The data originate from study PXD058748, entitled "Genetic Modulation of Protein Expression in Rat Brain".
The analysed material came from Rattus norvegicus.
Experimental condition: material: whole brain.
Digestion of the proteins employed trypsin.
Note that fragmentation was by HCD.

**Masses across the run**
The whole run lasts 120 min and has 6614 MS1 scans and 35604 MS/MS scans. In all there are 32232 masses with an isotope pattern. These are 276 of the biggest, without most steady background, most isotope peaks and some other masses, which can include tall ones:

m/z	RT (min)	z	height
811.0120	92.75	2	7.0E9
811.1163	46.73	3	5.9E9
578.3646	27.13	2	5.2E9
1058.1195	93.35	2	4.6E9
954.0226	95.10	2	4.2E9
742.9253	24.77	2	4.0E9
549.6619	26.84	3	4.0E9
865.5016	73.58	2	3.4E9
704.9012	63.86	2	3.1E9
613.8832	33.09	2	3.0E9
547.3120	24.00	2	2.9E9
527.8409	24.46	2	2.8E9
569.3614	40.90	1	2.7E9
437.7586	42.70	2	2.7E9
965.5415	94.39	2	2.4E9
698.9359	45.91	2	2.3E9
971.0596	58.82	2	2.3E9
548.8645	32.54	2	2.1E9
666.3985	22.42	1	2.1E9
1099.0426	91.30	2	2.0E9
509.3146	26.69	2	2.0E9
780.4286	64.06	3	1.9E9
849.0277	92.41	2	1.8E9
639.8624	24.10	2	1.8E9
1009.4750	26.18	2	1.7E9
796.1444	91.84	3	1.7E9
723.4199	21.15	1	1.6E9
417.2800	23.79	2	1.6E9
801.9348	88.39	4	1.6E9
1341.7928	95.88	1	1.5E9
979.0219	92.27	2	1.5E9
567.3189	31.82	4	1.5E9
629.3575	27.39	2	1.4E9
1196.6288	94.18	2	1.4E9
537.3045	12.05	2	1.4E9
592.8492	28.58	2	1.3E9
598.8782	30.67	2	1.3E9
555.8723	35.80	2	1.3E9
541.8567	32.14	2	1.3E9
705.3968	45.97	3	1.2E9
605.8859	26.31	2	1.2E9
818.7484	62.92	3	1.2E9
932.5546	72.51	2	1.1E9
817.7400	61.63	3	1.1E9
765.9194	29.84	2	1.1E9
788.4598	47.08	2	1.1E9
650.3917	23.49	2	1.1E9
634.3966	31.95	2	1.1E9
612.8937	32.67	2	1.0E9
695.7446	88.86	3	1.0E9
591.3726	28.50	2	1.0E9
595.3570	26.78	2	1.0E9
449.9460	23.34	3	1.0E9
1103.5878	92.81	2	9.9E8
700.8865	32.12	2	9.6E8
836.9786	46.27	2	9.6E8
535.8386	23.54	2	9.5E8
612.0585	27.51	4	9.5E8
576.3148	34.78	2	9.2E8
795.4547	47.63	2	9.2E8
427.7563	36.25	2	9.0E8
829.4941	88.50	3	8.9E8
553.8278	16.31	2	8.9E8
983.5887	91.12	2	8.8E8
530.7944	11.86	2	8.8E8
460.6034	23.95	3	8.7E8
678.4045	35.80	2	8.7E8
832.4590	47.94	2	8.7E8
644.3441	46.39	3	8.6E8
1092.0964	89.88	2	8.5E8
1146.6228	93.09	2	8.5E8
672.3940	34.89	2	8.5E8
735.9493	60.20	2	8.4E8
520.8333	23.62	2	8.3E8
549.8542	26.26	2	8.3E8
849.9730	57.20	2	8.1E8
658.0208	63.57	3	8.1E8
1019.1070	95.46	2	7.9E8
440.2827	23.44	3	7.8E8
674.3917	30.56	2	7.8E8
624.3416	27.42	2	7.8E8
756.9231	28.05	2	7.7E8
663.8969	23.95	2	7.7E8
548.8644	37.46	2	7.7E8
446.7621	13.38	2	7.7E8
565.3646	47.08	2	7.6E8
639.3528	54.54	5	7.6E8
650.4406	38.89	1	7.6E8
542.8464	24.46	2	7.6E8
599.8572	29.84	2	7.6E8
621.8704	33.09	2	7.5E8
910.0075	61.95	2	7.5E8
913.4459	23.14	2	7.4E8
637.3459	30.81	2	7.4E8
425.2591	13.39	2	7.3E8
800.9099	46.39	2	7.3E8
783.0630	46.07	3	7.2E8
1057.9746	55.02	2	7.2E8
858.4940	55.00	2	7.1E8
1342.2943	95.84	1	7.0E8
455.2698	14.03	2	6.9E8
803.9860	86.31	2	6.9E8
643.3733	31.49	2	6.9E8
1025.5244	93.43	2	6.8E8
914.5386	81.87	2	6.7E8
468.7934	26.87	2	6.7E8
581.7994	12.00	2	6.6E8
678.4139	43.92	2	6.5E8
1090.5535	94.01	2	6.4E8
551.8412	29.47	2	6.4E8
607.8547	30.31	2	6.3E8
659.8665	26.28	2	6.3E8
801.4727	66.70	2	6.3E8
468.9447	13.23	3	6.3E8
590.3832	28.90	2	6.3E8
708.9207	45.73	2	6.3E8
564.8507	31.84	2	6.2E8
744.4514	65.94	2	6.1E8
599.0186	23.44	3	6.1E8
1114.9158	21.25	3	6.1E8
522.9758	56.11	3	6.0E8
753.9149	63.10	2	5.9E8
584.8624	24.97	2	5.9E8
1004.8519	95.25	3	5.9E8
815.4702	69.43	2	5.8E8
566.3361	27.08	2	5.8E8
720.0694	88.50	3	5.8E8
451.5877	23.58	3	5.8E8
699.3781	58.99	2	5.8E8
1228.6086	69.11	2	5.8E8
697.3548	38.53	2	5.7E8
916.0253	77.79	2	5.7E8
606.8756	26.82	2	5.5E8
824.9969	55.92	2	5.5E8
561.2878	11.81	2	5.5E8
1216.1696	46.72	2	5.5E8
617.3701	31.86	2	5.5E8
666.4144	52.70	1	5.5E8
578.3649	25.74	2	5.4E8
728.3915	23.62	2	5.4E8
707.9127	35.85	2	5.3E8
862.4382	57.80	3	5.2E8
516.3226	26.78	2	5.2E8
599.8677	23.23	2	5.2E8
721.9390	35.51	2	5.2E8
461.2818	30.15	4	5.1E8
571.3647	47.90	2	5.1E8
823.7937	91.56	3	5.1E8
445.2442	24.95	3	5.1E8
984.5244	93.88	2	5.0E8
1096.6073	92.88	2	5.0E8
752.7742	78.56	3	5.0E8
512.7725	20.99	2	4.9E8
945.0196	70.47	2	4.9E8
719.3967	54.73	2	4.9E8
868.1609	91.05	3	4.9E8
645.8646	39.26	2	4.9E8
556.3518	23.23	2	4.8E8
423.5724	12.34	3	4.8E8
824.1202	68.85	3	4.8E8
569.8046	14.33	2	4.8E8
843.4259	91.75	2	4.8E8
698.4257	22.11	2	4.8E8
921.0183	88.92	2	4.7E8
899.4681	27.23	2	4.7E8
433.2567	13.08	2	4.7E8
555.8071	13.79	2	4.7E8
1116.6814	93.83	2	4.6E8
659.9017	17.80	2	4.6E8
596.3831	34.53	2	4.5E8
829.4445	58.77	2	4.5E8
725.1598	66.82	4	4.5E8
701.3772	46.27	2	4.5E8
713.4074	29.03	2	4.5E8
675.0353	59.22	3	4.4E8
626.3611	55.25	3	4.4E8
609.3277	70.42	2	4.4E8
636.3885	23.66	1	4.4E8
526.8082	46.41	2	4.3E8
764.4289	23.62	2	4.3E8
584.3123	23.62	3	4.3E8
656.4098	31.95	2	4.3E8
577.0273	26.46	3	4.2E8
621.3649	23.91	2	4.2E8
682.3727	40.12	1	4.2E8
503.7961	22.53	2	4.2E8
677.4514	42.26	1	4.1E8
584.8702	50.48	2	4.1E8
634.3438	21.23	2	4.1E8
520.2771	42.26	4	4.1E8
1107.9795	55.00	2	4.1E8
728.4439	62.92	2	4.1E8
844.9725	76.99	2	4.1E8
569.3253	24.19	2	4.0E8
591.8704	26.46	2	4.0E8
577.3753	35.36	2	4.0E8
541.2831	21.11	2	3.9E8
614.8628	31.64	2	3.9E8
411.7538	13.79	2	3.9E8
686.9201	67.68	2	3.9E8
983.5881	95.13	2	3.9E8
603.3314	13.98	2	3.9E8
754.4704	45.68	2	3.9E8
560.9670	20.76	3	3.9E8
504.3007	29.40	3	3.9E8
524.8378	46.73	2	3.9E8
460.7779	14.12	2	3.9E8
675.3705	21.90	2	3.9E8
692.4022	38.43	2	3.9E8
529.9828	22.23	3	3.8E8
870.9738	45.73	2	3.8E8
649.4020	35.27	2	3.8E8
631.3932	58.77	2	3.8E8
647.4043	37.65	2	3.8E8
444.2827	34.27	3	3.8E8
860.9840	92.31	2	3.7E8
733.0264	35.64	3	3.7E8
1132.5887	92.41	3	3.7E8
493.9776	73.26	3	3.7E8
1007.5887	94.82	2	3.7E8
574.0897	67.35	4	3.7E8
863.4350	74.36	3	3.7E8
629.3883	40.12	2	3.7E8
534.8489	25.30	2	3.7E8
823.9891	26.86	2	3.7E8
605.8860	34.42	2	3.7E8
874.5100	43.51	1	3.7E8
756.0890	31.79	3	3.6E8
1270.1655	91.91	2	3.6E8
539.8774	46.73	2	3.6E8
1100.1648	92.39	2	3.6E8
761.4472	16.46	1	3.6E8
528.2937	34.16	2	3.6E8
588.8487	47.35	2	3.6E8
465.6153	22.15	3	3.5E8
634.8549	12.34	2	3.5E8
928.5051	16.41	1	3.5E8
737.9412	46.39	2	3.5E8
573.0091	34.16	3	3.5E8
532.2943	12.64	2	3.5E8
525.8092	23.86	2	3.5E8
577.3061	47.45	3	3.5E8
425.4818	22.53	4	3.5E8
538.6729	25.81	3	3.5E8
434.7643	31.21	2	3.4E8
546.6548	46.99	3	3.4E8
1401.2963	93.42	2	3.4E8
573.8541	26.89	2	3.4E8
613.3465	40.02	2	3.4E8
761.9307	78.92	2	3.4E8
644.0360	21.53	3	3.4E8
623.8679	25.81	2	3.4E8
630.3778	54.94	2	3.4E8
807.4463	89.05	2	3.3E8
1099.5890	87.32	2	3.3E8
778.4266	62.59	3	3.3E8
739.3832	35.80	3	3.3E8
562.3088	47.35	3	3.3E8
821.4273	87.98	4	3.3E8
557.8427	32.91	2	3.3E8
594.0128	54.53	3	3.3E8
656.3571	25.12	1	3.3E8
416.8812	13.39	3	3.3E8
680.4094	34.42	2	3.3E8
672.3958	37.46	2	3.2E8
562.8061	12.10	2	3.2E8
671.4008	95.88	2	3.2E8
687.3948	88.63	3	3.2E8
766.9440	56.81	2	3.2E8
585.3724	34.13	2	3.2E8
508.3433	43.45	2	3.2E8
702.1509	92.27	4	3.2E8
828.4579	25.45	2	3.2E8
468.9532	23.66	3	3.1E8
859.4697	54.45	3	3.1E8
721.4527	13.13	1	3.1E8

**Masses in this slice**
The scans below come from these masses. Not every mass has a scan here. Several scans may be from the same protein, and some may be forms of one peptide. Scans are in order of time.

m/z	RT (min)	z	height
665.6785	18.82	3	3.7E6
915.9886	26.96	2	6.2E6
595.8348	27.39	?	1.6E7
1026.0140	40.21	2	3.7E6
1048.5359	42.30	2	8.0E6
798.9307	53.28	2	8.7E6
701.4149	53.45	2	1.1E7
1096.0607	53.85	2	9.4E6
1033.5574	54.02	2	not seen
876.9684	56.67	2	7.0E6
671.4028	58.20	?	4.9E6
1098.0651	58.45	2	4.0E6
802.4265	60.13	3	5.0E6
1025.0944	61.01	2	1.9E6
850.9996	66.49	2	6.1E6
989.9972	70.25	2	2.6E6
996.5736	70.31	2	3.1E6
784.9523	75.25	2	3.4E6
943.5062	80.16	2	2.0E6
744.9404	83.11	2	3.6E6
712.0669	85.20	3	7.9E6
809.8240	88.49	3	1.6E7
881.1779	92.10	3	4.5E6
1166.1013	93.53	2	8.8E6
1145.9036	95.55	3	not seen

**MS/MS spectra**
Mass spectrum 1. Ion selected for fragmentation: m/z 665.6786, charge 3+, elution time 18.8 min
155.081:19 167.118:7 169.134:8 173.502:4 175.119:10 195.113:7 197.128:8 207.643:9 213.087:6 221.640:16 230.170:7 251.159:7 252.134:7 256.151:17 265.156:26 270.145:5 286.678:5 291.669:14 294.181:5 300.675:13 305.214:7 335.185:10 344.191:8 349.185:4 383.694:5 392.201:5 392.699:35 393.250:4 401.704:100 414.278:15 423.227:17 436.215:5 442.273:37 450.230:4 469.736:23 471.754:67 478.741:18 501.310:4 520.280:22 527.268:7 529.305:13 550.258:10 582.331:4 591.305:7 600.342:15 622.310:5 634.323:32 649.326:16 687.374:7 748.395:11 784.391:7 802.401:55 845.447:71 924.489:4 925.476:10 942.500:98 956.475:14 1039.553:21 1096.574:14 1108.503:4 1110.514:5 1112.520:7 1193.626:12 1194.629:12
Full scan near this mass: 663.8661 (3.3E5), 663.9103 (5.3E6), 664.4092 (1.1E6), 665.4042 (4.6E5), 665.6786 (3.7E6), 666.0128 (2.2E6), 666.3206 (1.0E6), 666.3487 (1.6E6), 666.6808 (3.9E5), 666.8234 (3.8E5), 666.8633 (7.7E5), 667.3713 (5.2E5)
Proposed peptide: [+304.2071]-HSASDPGPPPVVNSSSR (high)
Interpreted peaks:
y1 175.12
y3 349.19
y4 436.22
y5 550.26
y6 649.33
y7 748.40
y8 845.45
y8++ 423.23
y9 942.50
y9++ 471.75
y10 1039.55
y10++ 520.28
y11 1096.57
y12 1193.63
b1 442.27
b1++ 221.64
b2 529.31
b2++ 265.16
b3 600.34
b3++ 300.68
b4 687.37
b4++ 344.19
b5 802.40
b5++ 401.70
b6++ 450.23
b7 956.48
b7++ 478.74
b8++ 527.27
y9-H2O 924.49
y9-NH3 925.48
b2-H2O++ 256.15
b3-H2O 582.33
b3-H2O++ 291.67
b4-H2O++ 335.19
b5-H2O 784.39
b5-H2O++ 392.70
b7-H2O++ 469.74
a1 414.28
a2 501.31
internal-PG 155.08
internal-PP-CO 167.12
internal-PV-CO 169.13
internal-PP 195.11
internal-PV 197.13
internal-DP 213.09
internal-PGP 252.13
internal-PPV 294.18
internal-PPVV 393.25
tag ion 305.21
y12 13C 1194.63

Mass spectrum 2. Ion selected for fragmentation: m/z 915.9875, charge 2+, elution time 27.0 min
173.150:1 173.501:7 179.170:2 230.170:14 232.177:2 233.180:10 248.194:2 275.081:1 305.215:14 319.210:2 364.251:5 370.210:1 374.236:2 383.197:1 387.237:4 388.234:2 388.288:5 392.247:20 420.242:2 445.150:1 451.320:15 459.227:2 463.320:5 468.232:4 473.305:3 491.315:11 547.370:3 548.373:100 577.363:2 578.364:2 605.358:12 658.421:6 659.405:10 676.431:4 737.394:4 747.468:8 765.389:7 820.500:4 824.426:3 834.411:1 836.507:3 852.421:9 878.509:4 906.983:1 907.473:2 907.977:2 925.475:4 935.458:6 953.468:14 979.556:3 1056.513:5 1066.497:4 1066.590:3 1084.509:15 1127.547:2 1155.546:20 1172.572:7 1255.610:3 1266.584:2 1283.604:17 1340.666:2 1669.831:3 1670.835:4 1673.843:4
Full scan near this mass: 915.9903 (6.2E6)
Proposed peptide: [+304.2071]-SVNC[+57.0215]STMAQPK[+304.2071] (high)
Interpreted peaks:
y1 451.32
y2 548.37
y3 676.43
y4 747.47
y5 878.51
y6 979.56
y7 1066.59
y9 1340.67
b1 392.25
b2 491.32
b3 605.36
b4 765.39
b5 852.42
b6 953.47
b7 1084.51
b8 1155.55
b9 1283.60
y3-H2O 658.42
y3-NH3 659.41
b2-H2O 473.31
b5-H2O 834.41
b6-H2O 935.46
b7-H2O 1066.50
b9-NH3 1266.58
a1 364.25
a2 463.32
a3 577.36
a4 737.39
a5 824.43
a6 925.48
a7 1056.51
a8 1127.55
a9 1255.61
precursor-H2O++ 906.98
precursor-NH3++ 907.47
internal-NC[+57.0215] 275.08
tag ion 305.22
precursor-NH3++ 13C 907.98

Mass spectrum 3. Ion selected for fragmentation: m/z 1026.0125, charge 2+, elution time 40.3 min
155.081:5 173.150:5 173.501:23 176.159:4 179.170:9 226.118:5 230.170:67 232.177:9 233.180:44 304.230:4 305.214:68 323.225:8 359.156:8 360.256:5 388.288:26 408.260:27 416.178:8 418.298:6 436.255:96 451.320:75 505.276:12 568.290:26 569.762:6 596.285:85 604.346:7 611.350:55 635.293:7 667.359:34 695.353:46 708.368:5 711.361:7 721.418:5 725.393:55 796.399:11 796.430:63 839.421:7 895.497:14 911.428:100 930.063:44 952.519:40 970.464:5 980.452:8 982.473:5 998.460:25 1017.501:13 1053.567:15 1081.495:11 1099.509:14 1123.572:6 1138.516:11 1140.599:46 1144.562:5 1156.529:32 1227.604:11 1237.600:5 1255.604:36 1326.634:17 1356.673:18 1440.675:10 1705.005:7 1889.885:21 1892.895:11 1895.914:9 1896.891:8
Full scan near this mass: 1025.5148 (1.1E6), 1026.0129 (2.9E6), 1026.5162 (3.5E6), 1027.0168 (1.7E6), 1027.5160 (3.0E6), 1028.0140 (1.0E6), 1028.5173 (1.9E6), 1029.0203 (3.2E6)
Proposed peptide: [+304.2071]-MC[+57.0215]VTDSTGVANC[+57.0215]K[+304.2071] (high)
Interpreted peaks:
y1 451.32
y2 611.35
y3 725.39
y4 796.43
y5 895.50
y6 952.52
y7 1053.57
y8 1140.60
y10 1356.67
b1 436.26
b2 596.29
b3 695.35
b4 796.40
b5 911.43
b6 998.46
b7 1099.51
b8 1156.53
b9 1255.60
b10 1326.63
b11 1440.68
y3-NH3 708.37
y8-NH3 1123.57
b6-H2O 980.45
b7-H2O 1081.50
b8-H2O 1138.52
a1 408.26
a2 568.29
a3 667.36
a6 970.46
a9 1227.60
precursor-NH3++ 1017.50
tag ion 305.21

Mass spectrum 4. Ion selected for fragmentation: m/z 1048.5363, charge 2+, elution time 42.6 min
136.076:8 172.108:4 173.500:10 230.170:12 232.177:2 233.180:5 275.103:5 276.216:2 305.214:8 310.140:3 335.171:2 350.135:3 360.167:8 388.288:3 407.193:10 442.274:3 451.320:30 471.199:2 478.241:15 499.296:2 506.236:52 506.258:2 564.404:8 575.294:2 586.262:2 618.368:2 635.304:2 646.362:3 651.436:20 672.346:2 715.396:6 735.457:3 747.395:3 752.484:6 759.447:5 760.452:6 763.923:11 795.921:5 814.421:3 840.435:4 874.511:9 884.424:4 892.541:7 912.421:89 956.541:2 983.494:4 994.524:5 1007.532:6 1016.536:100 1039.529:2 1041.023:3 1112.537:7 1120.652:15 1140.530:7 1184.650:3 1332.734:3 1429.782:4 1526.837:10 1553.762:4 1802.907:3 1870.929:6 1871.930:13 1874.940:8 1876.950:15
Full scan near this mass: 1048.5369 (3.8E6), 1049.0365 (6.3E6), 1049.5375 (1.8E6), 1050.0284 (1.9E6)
Proposed peptide: [+42.0106]-SYGRPPPDVEGM[+15.9949]TSLK[+304.2071] (high)
Interpreted peaks:
y1 451.32
y2 564.40
y3 651.44
y4 752.48
y6 956.54
y8 1184.65
y11++ 747.40
y12++ 795.92
b3 350.14
b4 506.24
b8 912.42
b10 1140.53
y4-NH3 735.46
y6-CH4SO 892.54
y8-CH4SO 1120.65
y10-CH4SO 1332.73
y11-CH4SO 1429.78
y11-CH4SO++ 715.40
y12-CH4SO 1526.84
y12-CH4SO++ 763.92
b2-H2O 275.10
b5-NH3 586.26
a4 478.24
a8 884.42
a10 1112.54
precursor-CH4SO++ 1016.54
precursor-H2O++ 1039.53
internal-PPD 310.14
internal-PPPD 407.19
internal-PPPDV 506.26
internal-PPPDVE 635.30
imm Y 136.08
tag ion 305.21

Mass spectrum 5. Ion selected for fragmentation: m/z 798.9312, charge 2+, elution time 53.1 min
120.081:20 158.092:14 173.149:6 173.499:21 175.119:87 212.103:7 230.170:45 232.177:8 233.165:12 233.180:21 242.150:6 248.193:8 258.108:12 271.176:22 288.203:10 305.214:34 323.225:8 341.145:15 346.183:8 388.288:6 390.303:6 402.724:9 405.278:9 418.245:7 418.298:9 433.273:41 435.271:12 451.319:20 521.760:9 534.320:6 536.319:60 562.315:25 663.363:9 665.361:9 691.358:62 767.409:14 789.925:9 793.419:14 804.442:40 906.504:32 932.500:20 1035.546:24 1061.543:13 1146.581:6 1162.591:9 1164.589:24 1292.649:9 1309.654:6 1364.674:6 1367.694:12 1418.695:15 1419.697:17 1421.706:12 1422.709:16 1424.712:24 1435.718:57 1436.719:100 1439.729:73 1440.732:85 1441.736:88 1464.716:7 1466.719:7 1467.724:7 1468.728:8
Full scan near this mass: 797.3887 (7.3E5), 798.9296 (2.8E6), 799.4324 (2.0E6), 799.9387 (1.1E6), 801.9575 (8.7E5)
Proposed peptide: [+304.2071]-QEEIQETFIR (high)
Interpreted peaks:
y1 175.12
y2 288.20
y3 435.27
y4 536.32
y5 665.36
y6 793.42
y7 906.50
y8 1035.55
y9 1164.59
b1 433.27
b2 562.32
b3 691.36
b4 804.44
b5 932.50
b6 1061.54
b7 1162.59
b8 1309.65
y1-NH3 158.09
y2-NH3 271.18
y3-NH3 418.25
y9-H2O 1146.58
a1 405.28
a2 534.32
a3 663.36
precursor-H2O++ 789.93
internal-IQ 242.15
internal-QE 258.11
imm F 120.08
tag ion 305.21

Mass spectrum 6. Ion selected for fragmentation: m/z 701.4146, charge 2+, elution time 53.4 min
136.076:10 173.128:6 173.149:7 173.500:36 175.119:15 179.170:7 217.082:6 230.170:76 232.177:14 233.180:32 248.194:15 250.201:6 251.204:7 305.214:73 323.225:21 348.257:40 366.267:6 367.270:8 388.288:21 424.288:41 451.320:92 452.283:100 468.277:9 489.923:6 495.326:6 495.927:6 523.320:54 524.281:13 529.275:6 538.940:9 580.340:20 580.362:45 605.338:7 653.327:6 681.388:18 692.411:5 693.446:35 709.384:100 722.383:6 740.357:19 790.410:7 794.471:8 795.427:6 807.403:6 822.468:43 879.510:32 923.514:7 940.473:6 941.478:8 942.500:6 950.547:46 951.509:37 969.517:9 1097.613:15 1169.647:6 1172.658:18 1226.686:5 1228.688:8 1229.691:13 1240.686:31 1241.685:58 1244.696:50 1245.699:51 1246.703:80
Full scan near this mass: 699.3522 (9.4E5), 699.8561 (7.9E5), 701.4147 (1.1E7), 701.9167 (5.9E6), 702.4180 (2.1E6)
Proposed peptide: [+304.2071]-FAEGLEK[+304.2071] (low) / [+304.2071]-FAGELEK[+304.2071] (very low)
Interpreted peaks, assuming the first:
y1 451.32
y2 580.36
y3 693.45
y5 879.51
y6 950.55
b1 452.28
b2 523.32
b4 709.38
b5 822.47
b6 951.51
a1 424.29
a2 495.33
a4 681.39
a5 794.47
a6 923.51
precursor-H2O++ 692.41
tag ion 305.21

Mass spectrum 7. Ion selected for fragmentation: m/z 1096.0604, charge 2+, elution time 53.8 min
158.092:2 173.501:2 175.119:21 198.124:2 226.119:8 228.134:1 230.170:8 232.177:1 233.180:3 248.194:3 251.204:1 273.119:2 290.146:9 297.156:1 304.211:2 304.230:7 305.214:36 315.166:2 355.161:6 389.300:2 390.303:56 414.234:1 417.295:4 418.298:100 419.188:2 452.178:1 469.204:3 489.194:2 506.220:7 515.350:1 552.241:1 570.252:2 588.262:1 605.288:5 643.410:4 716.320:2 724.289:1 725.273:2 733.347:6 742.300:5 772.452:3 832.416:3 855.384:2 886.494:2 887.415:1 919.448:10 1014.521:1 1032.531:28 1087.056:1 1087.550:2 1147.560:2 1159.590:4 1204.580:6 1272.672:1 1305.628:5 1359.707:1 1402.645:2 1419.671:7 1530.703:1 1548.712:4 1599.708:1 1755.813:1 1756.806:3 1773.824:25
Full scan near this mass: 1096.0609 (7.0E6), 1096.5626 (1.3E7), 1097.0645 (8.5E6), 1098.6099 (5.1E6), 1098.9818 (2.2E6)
Proposed peptide: [+304.2071]-LPQENTGDISVQVSEDR (high)
Interpreted peaks:
y1 175.12
y2 290.15
y3 419.19
y4 506.22
y5 605.29
y6 733.35
y7 832.42
y8 919.45
y9 1032.53
y10 1147.56
y11 1204.58
y12 1305.63
y13 1419.67
y14 1548.71
y16 1773.82
y16++ 887.42
b1 418.30
b2 515.35
b3 643.41
b4 772.45
b5 886.49
b8 1159.59
b9 1272.67
b10 1359.71
y1-NH3 158.09
y2-NH3 273.12
y4-NH3 489.19
y5-NH3 588.26
y6-NH3 716.32
y9-H2O 1014.52
y13-NH3 1402.65
y14-H2O 1530.70
y16-H2O 1755.81
y16-NH3 1756.81
a1 390.30
precursor-H2O++ 1087.06
precursor-NH3++ 1087.55
internal-PQ-CO 198.12
internal-PQ 226.12
internal-VQ 228.13
internal-SVQ-H2O 297.16
internal-SVQ 315.17
internal-PQE 355.16
internal-SVQV 414.23
internal-PQEN 469.20
internal-PQENT 570.25
tag ion 305.21

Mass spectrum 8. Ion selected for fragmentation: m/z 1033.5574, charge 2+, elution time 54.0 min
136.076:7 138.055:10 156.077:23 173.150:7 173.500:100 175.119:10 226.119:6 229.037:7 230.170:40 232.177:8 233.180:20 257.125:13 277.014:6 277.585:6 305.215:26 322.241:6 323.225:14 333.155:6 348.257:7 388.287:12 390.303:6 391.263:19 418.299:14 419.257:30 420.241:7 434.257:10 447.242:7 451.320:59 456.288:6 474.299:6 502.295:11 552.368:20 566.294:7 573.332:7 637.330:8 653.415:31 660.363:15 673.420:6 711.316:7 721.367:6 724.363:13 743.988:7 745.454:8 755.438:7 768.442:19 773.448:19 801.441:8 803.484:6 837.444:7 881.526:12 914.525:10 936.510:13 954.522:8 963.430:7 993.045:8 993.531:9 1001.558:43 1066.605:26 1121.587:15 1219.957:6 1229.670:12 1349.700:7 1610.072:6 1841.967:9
Proposed peptide: [+304.2071]-NM[+15.9949]ASLYGQLDTTK[+304.2071] (high)
Interpreted peaks:
y1 451.32
y2 552.37
y3 653.42
y4 768.44
y5 881.53
y7 1066.61
y8 1229.67
b1 419.26
b2 566.29
b3 637.33
b4 724.36
b5 837.44
b2-CH4SO 502.30
b3-CH4SO 573.33
b4-CH4SO 660.36
b5-CH4SO 773.45
b6-CH4SO 936.51
b7-CH4SO 993.53
b8-CH4SO 1121.59
b10-CH4SO 1349.70
a1 391.26
precursor-CH4SO++ 1001.56
imm Y 136.08
tag ion 305.22

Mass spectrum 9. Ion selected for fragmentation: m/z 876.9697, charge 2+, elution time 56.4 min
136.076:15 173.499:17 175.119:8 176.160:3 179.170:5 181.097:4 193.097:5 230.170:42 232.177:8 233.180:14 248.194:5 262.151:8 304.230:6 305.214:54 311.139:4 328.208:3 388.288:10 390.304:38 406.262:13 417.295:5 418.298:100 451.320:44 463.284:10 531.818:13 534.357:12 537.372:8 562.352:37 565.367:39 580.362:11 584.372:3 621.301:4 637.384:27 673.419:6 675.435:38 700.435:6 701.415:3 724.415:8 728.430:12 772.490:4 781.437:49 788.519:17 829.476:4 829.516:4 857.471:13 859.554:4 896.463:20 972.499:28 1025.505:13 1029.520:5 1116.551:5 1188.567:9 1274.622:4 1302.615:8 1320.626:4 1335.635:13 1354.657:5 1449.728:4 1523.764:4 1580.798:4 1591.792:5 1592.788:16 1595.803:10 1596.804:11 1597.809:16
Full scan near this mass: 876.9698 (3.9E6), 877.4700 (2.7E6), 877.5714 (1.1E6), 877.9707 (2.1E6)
Proposed peptide: [+304.2071]-LFYEDGSGEK[+304.2071] (high)
Interpreted peaks:
y1 451.32
y2 580.36
y3 637.38
y4 724.42
y5 781.44
y6 896.46
y7 1025.51
y8 1188.57
y9 1335.64
b1 418.30
b2 565.37
b3 728.43
b4 857.47
b5 972.50
b6 1029.52
b7 1116.55
b9 1302.62
y2-H2O 562.35
a1 390.30
a2 537.37
a3 700.44
a4 829.48
a9 1274.62
internal-FY 311.14
imm Y 136.08
tag ion 305.21

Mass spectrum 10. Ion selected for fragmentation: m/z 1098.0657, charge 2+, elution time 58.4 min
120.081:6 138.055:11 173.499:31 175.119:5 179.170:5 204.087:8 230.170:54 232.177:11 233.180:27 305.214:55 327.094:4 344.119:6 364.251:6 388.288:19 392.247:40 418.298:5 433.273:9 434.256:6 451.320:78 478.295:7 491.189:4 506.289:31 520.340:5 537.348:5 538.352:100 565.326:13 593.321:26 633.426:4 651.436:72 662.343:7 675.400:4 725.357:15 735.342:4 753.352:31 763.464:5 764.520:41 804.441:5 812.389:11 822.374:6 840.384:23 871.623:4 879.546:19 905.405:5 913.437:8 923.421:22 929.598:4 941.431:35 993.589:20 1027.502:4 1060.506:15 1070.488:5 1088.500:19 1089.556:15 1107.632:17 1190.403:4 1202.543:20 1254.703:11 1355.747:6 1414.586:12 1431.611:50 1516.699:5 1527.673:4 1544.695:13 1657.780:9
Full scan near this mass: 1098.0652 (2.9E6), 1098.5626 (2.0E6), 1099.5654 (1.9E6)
Proposed peptide: [+304.2071]-SNSC[+57.0215]STFNNDILSK[+304.2071] (high)
Interpreted peaks:
y1 451.32
y2 538.35
y3 651.44
y4 764.52
y5 879.55
y6 993.59
y7 1107.63
y8 1254.70
y9 1355.75
b1 392.25
b2 506.29
b3 593.32
b4 753.35
b5 840.38
b6 941.43
b7 1088.50
b8 1202.54
b10 1431.61
b11 1544.70
b12 1657.78
y2-H2O 520.34
y3-H2O 633.43
b4-H2O 735.34
b5-H2O 822.37
b6-H2O 923.42
b7-H2O 1070.49
b10-NH3 1414.59
b11-NH3 1527.67
a1 364.25
a2 478.30
a3 565.33
a4 725.36
a5 812.39
a6 913.44
a7 1060.51
a11 1516.70
precursor-NH3++ 1089.56
internal-NND 344.12
internal-FNND 491.19
imm F 120.08
tag ion 305.21

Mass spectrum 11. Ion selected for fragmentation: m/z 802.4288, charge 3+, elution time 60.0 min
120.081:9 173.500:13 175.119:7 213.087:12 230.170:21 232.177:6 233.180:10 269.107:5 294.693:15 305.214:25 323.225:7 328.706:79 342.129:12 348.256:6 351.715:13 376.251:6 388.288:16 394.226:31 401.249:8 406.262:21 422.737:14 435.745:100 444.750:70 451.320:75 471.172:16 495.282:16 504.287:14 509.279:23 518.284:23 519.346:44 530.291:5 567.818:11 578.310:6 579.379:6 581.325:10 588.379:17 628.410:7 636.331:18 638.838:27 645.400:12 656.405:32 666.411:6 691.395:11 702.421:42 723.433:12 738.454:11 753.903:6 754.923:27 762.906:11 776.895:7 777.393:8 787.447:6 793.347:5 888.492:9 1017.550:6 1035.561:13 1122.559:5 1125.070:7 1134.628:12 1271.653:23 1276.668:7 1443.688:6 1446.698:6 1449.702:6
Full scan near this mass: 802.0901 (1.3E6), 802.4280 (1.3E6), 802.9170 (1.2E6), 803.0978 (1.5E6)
Proposed peptide: [+304.2071]-TIHMTFVPDEEVGGHK[+304.2071] (high)
Interpreted peaks:
y1 451.32
y2 588.38
y2++ 294.69
y3 645.40
y4 702.42
y4++ 351.72
y5++ 401.25
y7++ 530.29
y9 1271.65
y9++ 636.33
b1 406.26
b2 519.35
b3 656.41
b3++ 328.71
b4 787.45
b4++ 394.23
b5 888.49
b5++ 444.75
b6 1035.56
b6++ 518.28
b7 1134.63
b7++ 567.82
b5-H2O++ 435.75
b6-H2O 1017.55
b6-H2O++ 509.28
a3 628.41
internal-PD 213.09
internal-HM 269.11
internal-PDE 342.13
internal-PDEE 471.17
imm F 120.08
tag ion 305.21

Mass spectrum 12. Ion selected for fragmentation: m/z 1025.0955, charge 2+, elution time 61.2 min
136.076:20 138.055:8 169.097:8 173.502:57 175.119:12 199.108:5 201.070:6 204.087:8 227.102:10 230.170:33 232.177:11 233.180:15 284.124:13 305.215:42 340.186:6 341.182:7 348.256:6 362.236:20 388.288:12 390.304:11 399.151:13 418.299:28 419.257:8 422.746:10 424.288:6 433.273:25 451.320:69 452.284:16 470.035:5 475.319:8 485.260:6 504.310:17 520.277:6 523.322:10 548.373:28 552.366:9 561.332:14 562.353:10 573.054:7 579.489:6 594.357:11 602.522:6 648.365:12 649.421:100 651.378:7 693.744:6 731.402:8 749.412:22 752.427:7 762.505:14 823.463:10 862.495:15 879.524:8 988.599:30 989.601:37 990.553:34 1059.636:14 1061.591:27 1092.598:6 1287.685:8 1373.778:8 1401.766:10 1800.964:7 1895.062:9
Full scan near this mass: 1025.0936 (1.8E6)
Proposed peptide: [+304.2071]-GAAGSTLQAPELPTK[+304.2071] (high)
Interpreted peaks:
y1 451.32
y2 552.37
y3 649.42
y4 762.51
y6 988.60
y7 1059.64
y8++ 594.36
b1 362.24
b2 433.27
b3 504.31
b4 561.33
b5 648.37
b6 749.41
b7 862.50
b8 990.55
b9 1061.59
b11 1287.69
b6-H2O 731.40
internal-AP 169.10
internal-PT 199.11
internal-PE 227.10
internal-PEL 340.19
tag ion 305.22
y6 13C 989.60

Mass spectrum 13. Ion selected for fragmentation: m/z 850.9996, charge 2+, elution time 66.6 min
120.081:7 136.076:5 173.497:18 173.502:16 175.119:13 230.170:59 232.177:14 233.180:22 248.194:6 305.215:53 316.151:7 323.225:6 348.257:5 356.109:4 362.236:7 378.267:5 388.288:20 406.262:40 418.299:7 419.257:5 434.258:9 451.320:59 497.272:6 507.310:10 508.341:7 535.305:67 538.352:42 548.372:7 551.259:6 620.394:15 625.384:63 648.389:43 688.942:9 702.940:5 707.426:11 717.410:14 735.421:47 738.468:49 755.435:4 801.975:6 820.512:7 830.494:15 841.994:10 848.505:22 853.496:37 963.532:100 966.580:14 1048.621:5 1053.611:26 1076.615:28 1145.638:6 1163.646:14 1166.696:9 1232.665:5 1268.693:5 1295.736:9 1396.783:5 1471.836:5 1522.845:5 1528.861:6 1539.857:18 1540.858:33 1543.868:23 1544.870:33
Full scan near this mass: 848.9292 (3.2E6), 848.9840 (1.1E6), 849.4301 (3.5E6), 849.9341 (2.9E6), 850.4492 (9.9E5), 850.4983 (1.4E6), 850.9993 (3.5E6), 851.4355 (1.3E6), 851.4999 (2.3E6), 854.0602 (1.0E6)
Proposed peptide: [+304.2071]-TELSIDISSK[+304.2071] (high)
Interpreted peaks:
y1 451.32
y2 538.35
y3 625.38
y4 738.47
y5 853.50
y6 966.58
y7 1053.61
y8 1166.70
y9 1295.74
b1 406.26
b2 535.31
b3 648.39
b4 735.42
b5 848.51
b6 963.53
b7 1076.62
b8 1163.65
b4-H2O 717.41
b5-H2O 830.49
b8-H2O 1145.64
b9-H2O 1232.67
a1 378.27
a2 507.31
a3 620.39
a4 707.43
a5 820.51
a7 1048.62
precursor-H2O++ 841.99
internal-SID 316.15
tag ion 305.22

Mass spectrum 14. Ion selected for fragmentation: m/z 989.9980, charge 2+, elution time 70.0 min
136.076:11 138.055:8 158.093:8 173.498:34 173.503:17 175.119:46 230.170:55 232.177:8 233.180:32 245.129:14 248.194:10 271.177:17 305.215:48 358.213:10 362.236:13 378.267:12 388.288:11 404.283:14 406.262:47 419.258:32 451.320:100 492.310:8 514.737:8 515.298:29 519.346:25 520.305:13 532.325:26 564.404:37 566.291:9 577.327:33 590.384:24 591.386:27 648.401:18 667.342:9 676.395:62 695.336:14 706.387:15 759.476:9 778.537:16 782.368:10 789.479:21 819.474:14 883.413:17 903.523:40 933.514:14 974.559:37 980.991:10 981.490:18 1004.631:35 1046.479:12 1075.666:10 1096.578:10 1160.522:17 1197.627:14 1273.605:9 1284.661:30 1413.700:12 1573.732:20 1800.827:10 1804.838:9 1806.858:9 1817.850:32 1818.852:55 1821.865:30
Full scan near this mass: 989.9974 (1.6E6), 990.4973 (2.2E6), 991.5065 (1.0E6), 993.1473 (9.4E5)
Proposed peptide: [+304.2071]-TC[+57.0215]ESTYNLSSPFLR (high)
Interpreted peaks:
y1 175.12
y4 532.33
y6 706.39
y7 819.47
y8 933.51
y9 1096.58
y10 1197.63
y11 1284.66
y12 1413.70
y13 1573.73
b1 406.26
b2 566.29
b3 695.34
b4 782.37
b5 883.41
b6 1046.48
b7 1160.52
b8 1273.61
y1-NH3 158.09
y2-NH3 271.18
y4-NH3 515.30
a1 378.27
a3 667.34
precursor-H2O++ 980.99
precursor-NH3++ 981.49
internal-PFL 358.21
imm Y 136.08
tag ion 305.22

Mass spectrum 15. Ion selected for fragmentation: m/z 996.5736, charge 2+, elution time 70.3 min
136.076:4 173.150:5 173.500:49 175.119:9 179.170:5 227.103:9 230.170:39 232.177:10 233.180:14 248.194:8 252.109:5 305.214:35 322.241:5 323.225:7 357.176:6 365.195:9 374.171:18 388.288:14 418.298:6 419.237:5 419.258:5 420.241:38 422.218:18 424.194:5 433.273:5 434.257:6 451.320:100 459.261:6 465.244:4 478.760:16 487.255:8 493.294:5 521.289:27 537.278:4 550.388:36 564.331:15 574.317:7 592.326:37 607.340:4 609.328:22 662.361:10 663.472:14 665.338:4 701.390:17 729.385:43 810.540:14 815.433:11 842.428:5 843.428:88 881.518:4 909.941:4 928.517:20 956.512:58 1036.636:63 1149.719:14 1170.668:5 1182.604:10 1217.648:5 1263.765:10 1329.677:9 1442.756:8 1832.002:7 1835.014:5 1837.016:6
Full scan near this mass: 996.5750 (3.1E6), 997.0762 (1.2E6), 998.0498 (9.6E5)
Proposed peptide: [+304.2071]-DTAHNLPEFIVK[+304.2071] (high)
Interpreted peaks:
y1 451.32
y2 550.39
y3 663.47
y4 810.54
y6 1036.64
y7 1149.72
y8 1263.77
b1 420.24
b2 521.29
b3 592.33
b4 729.39
b5 843.43
b6 956.51
b6++ 478.76
b8 1182.60
b9 1329.68
b9++ 665.34
b10 1442.76
b3-H2O 574.32
a2 493.29
a3 564.33
a4 701.39
a5 815.43
a6 928.52
internal-PE 227.10
internal-HN 252.11
internal-HNL 365.20
internal-PEF 374.17
internal-TAHN 424.19
internal-LPEF 487.26
tag ion 305.21

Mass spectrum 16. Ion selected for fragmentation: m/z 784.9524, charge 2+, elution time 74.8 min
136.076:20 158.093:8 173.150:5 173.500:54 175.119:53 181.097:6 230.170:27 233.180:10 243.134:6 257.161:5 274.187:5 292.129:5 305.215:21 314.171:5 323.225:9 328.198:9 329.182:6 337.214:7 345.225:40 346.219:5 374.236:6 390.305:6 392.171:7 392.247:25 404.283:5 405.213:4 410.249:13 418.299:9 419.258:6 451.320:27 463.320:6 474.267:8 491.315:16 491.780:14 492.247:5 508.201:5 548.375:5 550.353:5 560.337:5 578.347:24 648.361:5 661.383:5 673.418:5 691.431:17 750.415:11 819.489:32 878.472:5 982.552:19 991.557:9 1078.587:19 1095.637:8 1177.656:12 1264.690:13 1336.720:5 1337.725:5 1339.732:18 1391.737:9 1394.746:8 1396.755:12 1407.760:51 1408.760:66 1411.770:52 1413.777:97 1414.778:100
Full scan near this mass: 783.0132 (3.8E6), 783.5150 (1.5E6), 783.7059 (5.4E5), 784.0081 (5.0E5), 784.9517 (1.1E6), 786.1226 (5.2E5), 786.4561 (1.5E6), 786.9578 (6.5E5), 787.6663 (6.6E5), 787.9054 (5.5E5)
Proposed peptide: [+304.2071]-SVSIQYLEAVR (high)
Interpreted peaks:
y1 175.12
y2 274.19
y3 345.23
y4 474.27
y6 750.42
y7 878.47
y8 991.56
y9 1078.59
y10 1177.66
b1 392.25
b2 491.32
b3 578.35
b4 691.43
b5 819.49
b6 982.55
b7 1095.64
y1-NH3 158.09
y2-NH3 257.16
y3-NH3 328.20
b3-H2O 560.34
b4-H2O 673.42
a2 463.32
a3 550.35
internal-LEA 314.17
internal-SIQ 329.18
internal-IQY 405.21
internal-SIQY 492.25
imm Y 136.08
tag ion 305.22

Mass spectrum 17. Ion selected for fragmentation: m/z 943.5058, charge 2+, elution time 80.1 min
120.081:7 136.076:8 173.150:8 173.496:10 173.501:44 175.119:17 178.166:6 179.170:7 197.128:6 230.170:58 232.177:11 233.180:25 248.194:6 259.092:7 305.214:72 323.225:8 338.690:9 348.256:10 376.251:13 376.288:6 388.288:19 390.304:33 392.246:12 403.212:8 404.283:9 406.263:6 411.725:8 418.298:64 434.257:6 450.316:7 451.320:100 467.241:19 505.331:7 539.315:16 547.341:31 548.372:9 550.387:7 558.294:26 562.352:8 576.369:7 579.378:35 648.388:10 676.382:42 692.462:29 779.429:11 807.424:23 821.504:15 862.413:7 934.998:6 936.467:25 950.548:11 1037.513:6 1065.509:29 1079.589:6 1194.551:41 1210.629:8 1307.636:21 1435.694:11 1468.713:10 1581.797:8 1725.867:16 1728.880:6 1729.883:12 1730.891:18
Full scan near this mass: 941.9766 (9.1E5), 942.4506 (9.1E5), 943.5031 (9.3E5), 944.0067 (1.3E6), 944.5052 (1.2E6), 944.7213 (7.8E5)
Proposed peptide: [+304.2071]-IEEMEEELQK[+304.2071] (high)
Interpreted peaks:
y1 451.32
y2 579.38
y3 692.46
y4 821.50
y5 950.55
y6 1079.59
y7 1210.63
y9 1468.71
b1 418.30
b2 547.34
b3 676.38
b4 807.42
b5 936.47
b6 1065.51
b7 1194.55
b8 1307.64
b9 1435.69
y2-NH3 562.35
a1 390.30
a3 648.39
a4 779.43
a6 1037.51
precursor-NH3++ 935.00
internal-EE 259.09
tag ion 305.21

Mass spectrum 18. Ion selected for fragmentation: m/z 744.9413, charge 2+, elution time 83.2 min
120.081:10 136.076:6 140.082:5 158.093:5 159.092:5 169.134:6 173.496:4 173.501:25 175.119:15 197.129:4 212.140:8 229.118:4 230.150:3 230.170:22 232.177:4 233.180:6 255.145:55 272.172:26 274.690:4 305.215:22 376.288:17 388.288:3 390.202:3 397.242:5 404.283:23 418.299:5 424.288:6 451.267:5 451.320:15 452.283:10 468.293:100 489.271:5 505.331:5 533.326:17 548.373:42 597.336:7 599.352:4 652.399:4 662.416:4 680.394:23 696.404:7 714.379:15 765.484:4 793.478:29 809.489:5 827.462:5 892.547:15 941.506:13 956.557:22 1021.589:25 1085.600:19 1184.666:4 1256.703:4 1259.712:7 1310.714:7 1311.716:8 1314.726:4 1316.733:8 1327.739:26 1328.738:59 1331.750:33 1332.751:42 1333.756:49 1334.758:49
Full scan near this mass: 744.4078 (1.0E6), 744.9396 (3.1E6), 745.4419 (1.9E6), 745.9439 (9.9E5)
Proposed peptide: [+304.2071]-VEFLVEPVPR (high)
Interpreted peaks:
y1 175.12
y2 272.17
y4 468.29
y5 597.34
y6 696.40
y7 809.49
y8 956.56
y9 1085.60
b1 404.28
b2 533.33
b3 680.39
b4 793.48
b5 892.55
b6 1021.59
y1-NH3 158.09
y2-NH3 255.15
y4-NH3 451.27
a1 376.29
a2 505.33
a3 652.40
a4 765.48
internal-PV-CO 169.13
internal-PV 197.13
internal-VE 229.12
internal-EFL 390.20
internal-EFLV 489.27
imm F 120.08
tag ion 305.22

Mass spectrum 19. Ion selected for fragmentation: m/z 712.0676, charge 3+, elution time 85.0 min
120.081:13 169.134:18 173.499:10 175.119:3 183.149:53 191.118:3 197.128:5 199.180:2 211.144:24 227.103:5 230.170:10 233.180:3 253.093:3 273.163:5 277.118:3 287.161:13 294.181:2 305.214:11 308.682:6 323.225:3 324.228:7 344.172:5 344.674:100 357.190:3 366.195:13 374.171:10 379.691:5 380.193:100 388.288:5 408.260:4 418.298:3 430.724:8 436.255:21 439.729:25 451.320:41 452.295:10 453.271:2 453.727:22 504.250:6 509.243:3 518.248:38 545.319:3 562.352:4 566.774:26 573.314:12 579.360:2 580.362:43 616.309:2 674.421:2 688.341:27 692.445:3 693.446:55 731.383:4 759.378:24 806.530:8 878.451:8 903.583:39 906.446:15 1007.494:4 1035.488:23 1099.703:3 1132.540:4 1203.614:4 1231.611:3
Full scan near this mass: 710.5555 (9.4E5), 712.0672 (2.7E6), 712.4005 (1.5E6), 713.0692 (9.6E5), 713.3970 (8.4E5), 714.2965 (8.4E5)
Proposed peptide: [+304.2071]-MHDAFEPVPILEK[+304.2071] (high)
Interpreted peaks:
y1 451.32
y2 580.36
y3 693.45
y4 806.53
y5 903.58
y5++ 452.30
y7 1099.70
b1 436.26
b2 573.31
b2++ 287.16
b3 688.34
b3++ 344.67
b4 759.38
b4++ 380.19
b5 906.45
b5++ 453.73
b6 1035.49
b6++ 518.25
b7 1132.54
b7++ 566.77
b8 1231.61
b8++ 616.31
y2-H2O 562.35
b6-H2O++ 509.24
a1 408.26
a2 545.32
a4 731.38
a5 878.45
a6 1007.49
a8 1203.61
internal-PV-CO 169.13
internal-PI-CO 183.15
internal-PV 197.13
internal-PI 211.14
internal-EP 227.10
internal-HD 253.09
internal-FE 277.12
internal-PVP 294.18
internal-PIL 324.23
internal-FEP 374.17
internal-PILE 453.27
imm F 120.08
tag ion 305.21

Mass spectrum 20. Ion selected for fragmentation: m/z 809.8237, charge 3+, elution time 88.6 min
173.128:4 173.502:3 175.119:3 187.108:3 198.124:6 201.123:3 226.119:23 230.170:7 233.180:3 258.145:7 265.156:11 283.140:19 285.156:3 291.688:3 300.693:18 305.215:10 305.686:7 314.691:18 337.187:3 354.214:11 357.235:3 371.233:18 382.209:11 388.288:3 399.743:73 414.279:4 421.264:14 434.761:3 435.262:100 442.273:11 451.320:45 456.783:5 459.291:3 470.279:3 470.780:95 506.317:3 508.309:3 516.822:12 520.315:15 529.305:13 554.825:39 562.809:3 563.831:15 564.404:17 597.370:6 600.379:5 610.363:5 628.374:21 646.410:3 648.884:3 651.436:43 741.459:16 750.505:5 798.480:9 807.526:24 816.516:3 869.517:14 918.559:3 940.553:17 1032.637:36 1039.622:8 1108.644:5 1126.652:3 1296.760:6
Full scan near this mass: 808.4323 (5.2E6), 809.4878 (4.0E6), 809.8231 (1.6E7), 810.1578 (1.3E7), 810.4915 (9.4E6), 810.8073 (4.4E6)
Proposed peptide: [+304.2071]-HSVLGAAVSIGVPQGVSLK[+304.2071] (high)
Interpreted peaks:
y1 451.32
y2 564.40
y3 651.44
y4 750.51
y5 807.53
y7 1032.64
y7++ 516.82
b1 442.27
b2 529.31
b2++ 265.16
b3 628.37
b3++ 314.69
b4 741.46
b4++ 371.23
b5 798.48
b5++ 399.74
b6 869.52
b6++ 435.26
b7 940.55
b7++ 470.78
b8 1039.62
b8++ 520.32
b9 1126.65
b9++ 563.83
b11 1296.76
b11++ 648.88
y6-NH3 918.56
y6-H2O++ 459.29
y7-NH3++ 508.31
b3-H2O 610.36
b3-H2O++ 305.69
b9-H2O 1108.64
b9-H2O++ 554.83
a1 414.28
a3 600.38
internal-SI-CO 173.13
internal-SV 187.11
internal-PQ-CO 198.12
internal-SI 201.12
internal-PQ 226.12
internal-AVS 258.15
internal-PQG 283.14
internal-QGV 285.16
internal-GVPQ 382.21
tag ion 305.22

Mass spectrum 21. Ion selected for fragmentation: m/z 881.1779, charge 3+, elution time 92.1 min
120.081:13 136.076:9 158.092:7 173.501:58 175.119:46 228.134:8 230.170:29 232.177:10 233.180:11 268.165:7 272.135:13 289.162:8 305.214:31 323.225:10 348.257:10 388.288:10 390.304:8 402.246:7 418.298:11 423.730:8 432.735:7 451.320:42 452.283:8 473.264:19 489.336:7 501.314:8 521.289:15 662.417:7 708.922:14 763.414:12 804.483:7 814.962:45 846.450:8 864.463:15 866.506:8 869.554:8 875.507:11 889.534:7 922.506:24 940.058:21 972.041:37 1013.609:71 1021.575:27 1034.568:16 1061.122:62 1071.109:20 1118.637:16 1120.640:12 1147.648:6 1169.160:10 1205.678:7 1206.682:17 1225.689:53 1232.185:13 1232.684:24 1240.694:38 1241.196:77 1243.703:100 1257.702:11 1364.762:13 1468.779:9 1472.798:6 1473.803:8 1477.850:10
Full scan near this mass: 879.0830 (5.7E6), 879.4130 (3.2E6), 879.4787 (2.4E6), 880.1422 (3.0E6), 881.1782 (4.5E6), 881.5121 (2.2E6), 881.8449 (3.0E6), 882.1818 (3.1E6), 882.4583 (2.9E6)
Proposed peptide: [+304.2071]-TDLETVALIRPDGSAVVVVLNR (high)
Interpreted peaks:
y1 175.12
y2 289.16
y3 402.25
y4 501.31
y8 869.55
y10 1013.61
y12 1225.69
y15++ 804.48
y17++ 889.53
y18++ 940.06
y20++ 1061.12
y21++ 1118.64
b2 521.29
b4 763.41
b5 864.46
b7 1034.57
b8 1147.65
b10++ 708.92
b12++ 814.96
b15++ 922.51
b16++ 972.04
b17++ 1021.58
b18++ 1071.11
b19++ 1120.64
y1-NH3 158.09
y2-NH3 272.14
y13-NH3 1364.76
y14-NH3 1477.85
b5-H2O 846.45
precursor-NH3+++ 875.51
internal-LN 228.13
tag ion 305.21

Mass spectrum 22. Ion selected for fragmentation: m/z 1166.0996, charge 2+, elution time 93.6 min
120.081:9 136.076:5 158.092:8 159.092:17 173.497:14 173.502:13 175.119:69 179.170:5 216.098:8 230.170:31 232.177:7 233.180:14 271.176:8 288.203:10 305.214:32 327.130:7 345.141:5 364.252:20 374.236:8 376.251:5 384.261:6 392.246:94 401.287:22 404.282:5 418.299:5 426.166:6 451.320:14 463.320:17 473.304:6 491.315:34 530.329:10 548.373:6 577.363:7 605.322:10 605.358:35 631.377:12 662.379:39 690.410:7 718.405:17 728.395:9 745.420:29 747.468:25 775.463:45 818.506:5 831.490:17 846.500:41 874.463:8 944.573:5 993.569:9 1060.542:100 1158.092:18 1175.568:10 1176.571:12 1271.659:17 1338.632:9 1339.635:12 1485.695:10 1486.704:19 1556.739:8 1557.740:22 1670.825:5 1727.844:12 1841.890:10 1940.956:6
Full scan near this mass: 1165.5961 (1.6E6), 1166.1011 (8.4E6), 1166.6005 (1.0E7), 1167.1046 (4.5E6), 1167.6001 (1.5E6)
Proposed peptide: [+304.2071]-SVNGLAFYDWENTELIR (high)
Interpreted peaks:
y1 175.12
y2 288.20
y3 401.29
y4 530.33
y5 631.38
y6 745.42
y7 874.46
y8 1060.54
y9 1175.57
y10 1338.63
y11 1485.70
y12 1556.74
b1 392.25
b2 491.32
b3 605.36
b4 662.38
b5 775.46
b6 846.50
b7 993.57
b9 1271.66
y1-NH3 158.09
y2-NH3 271.18
y3-NH3 384.26
y6-NH3 728.40
b2-H2O 473.30
a1 364.25
a2 463.32
a3 577.36
a5 747.47
a6 818.51
internal-NT 216.10
internal-ENT-H2O 327.13
internal-ENT 345.14
internal-FYD 426.17
imm F 120.08
imm Y 136.08
imm W 159.09
tag ion 305.21
y9 13C 1176.57
y10 13C 1339.64

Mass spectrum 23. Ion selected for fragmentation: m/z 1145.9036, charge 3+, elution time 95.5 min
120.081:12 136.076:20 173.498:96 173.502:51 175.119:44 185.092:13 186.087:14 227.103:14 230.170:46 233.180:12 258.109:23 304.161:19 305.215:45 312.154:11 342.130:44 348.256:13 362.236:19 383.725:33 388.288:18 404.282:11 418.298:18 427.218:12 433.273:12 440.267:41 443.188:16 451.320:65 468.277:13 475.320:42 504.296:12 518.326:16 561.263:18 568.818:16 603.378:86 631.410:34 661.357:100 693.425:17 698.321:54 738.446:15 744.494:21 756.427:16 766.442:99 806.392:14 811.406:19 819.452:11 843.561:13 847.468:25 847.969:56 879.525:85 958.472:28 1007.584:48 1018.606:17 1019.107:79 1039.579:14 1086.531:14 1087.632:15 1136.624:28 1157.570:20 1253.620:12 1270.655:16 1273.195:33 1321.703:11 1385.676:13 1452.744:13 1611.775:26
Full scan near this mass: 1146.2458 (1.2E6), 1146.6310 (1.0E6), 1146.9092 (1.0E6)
Proposed peptide: [+304.2071]-GIQYLQEQGMLGTTPEDIAQFLHQEER (fairly high)
Interpreted peaks:
y1 175.12
y2 304.16
y4 561.26
y5 698.32
y6 811.41
y7 958.47
y8 1086.53
y9 1157.57
y10 1270.66
y11 1385.68
y13 1611.78
y13++ 806.39
b1 362.24
b2 475.32
b3 603.38
b4 766.44
b5 879.53
b6 1007.58
b7 1136.62
b9 1321.70
b10 1452.74
y10-NH3 1253.62
a4 738.45
internal-QG 186.09
internal-PE 227.10
internal-QE 258.11
internal-PED 342.13
internal-QEQG 443.19
imm F 120.08
imm Y 136.08
tag ion 305.22

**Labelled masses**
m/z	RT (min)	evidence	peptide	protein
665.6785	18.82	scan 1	[+304.2071]-HSASDPGPPPVVNSSSR	Mia3
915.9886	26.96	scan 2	[+304.2071]-SVNC[+57.0215]STMAQPK[+304.2071]	Septin7
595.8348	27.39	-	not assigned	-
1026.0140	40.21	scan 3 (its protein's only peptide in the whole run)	[+304.2071]-MC[+57.0215]VTDSTGVANC[+57.0215]K[+304.2071]	Cldn10 (rests on one peptide)
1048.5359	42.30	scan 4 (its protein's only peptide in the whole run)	[+42.0106]-SYGRPPPDVEGM[+15.9949]TSLK[+304.2071]	Srsf2 (rests on one peptide)
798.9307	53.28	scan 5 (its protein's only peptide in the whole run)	[+304.2071]-QEEIQETFIR	Dmxl1 (rests on one peptide)
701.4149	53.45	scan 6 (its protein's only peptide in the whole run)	[+304.2071]-FAEGLEK[+304.2071] (uncertain)	Arhgap45, if the peptide is right (rests on one peptide)
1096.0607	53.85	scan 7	[+304.2071]-LPQENTGDISVQVSEDR	Mia3
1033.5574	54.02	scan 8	[+304.2071]-NM[+15.9949]ASLYGQLDTTK[+304.2071]	Ntng1
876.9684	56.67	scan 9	[+304.2071]-LFYEDGSGEK[+304.2071]	Plxnb2
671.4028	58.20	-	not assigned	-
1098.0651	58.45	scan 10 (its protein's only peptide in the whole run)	[+304.2071]-SNSC[+57.0215]STFNNDILSK[+304.2071]	Ncoa7 (rests on one peptide)
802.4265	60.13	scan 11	[+304.2071]-TIHMTFVPDEEVGGHK[+304.2071]	Acy1a
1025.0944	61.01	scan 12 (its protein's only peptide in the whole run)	[+304.2071]-GAAGSTLQAPELPTK[+304.2071]	Tyrosine-protein kinase (Q2PYT3) (rests on one peptide)
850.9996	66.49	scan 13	[+304.2071]-TELSIDISSK[+304.2071]	Septin9
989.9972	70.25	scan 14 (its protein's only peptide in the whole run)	[+304.2071]-TC[+57.0215]ESTYNLSSPFLR	Psmg1 (rests on one peptide)
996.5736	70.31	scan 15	[+304.2071]-DTAHNLPEFIVK[+304.2071]	Plxnb2
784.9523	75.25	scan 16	[+304.2071]-SVSIQYLEAVR	Acy1a
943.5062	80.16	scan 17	[+304.2071]-IEEMEEELQK[+304.2071]	Mia3
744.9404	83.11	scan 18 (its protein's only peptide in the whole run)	[+304.2071]-VEFLVEPVPR	Engase (rests on one peptide)
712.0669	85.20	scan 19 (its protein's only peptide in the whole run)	[+304.2071]-MHDAFEPVPILEK[+304.2071]	RCG26835 (A6HPI6) (rests on one peptide)
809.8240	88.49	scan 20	[+304.2071]-HSVLGAAVSIGVPQGVSLK[+304.2071]	Dnajc11
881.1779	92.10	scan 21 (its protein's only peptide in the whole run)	[+304.2071]-TDLETVALIRPDGSAVVVVLNR	Gba1 (rests on one peptide)
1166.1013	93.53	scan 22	[+304.2071]-SVNGLAFYDWENTELIR	Copb2
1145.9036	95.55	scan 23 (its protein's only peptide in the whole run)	[+304.2071]-GIQYLQEQGMLGTTPEDIAQFLHQEER	Arfgef1 (rests on one peptide)

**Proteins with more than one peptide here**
- Scans 1, 7 and 17: 3 peptides of MIA SH3 domain ER export factor 3 (Mia3, A0ABK0LMS4). These scans cover residues 1053-1069, 1639-1648 and 1790-1806 of its 1968 residues.
- Scans 9 and 15: 2 peptides of Plexin-B2 (Plxnb2, A6K7K6). These scans cover residues 132-141 and 1168-1179 of its 1841 residues.
- Scans 11 and 16: 2 peptides of Aminoacylase-1A (Acy1a, Q6AYS7). These scans cover residues 116-126 and 138-153 of its 408 residues.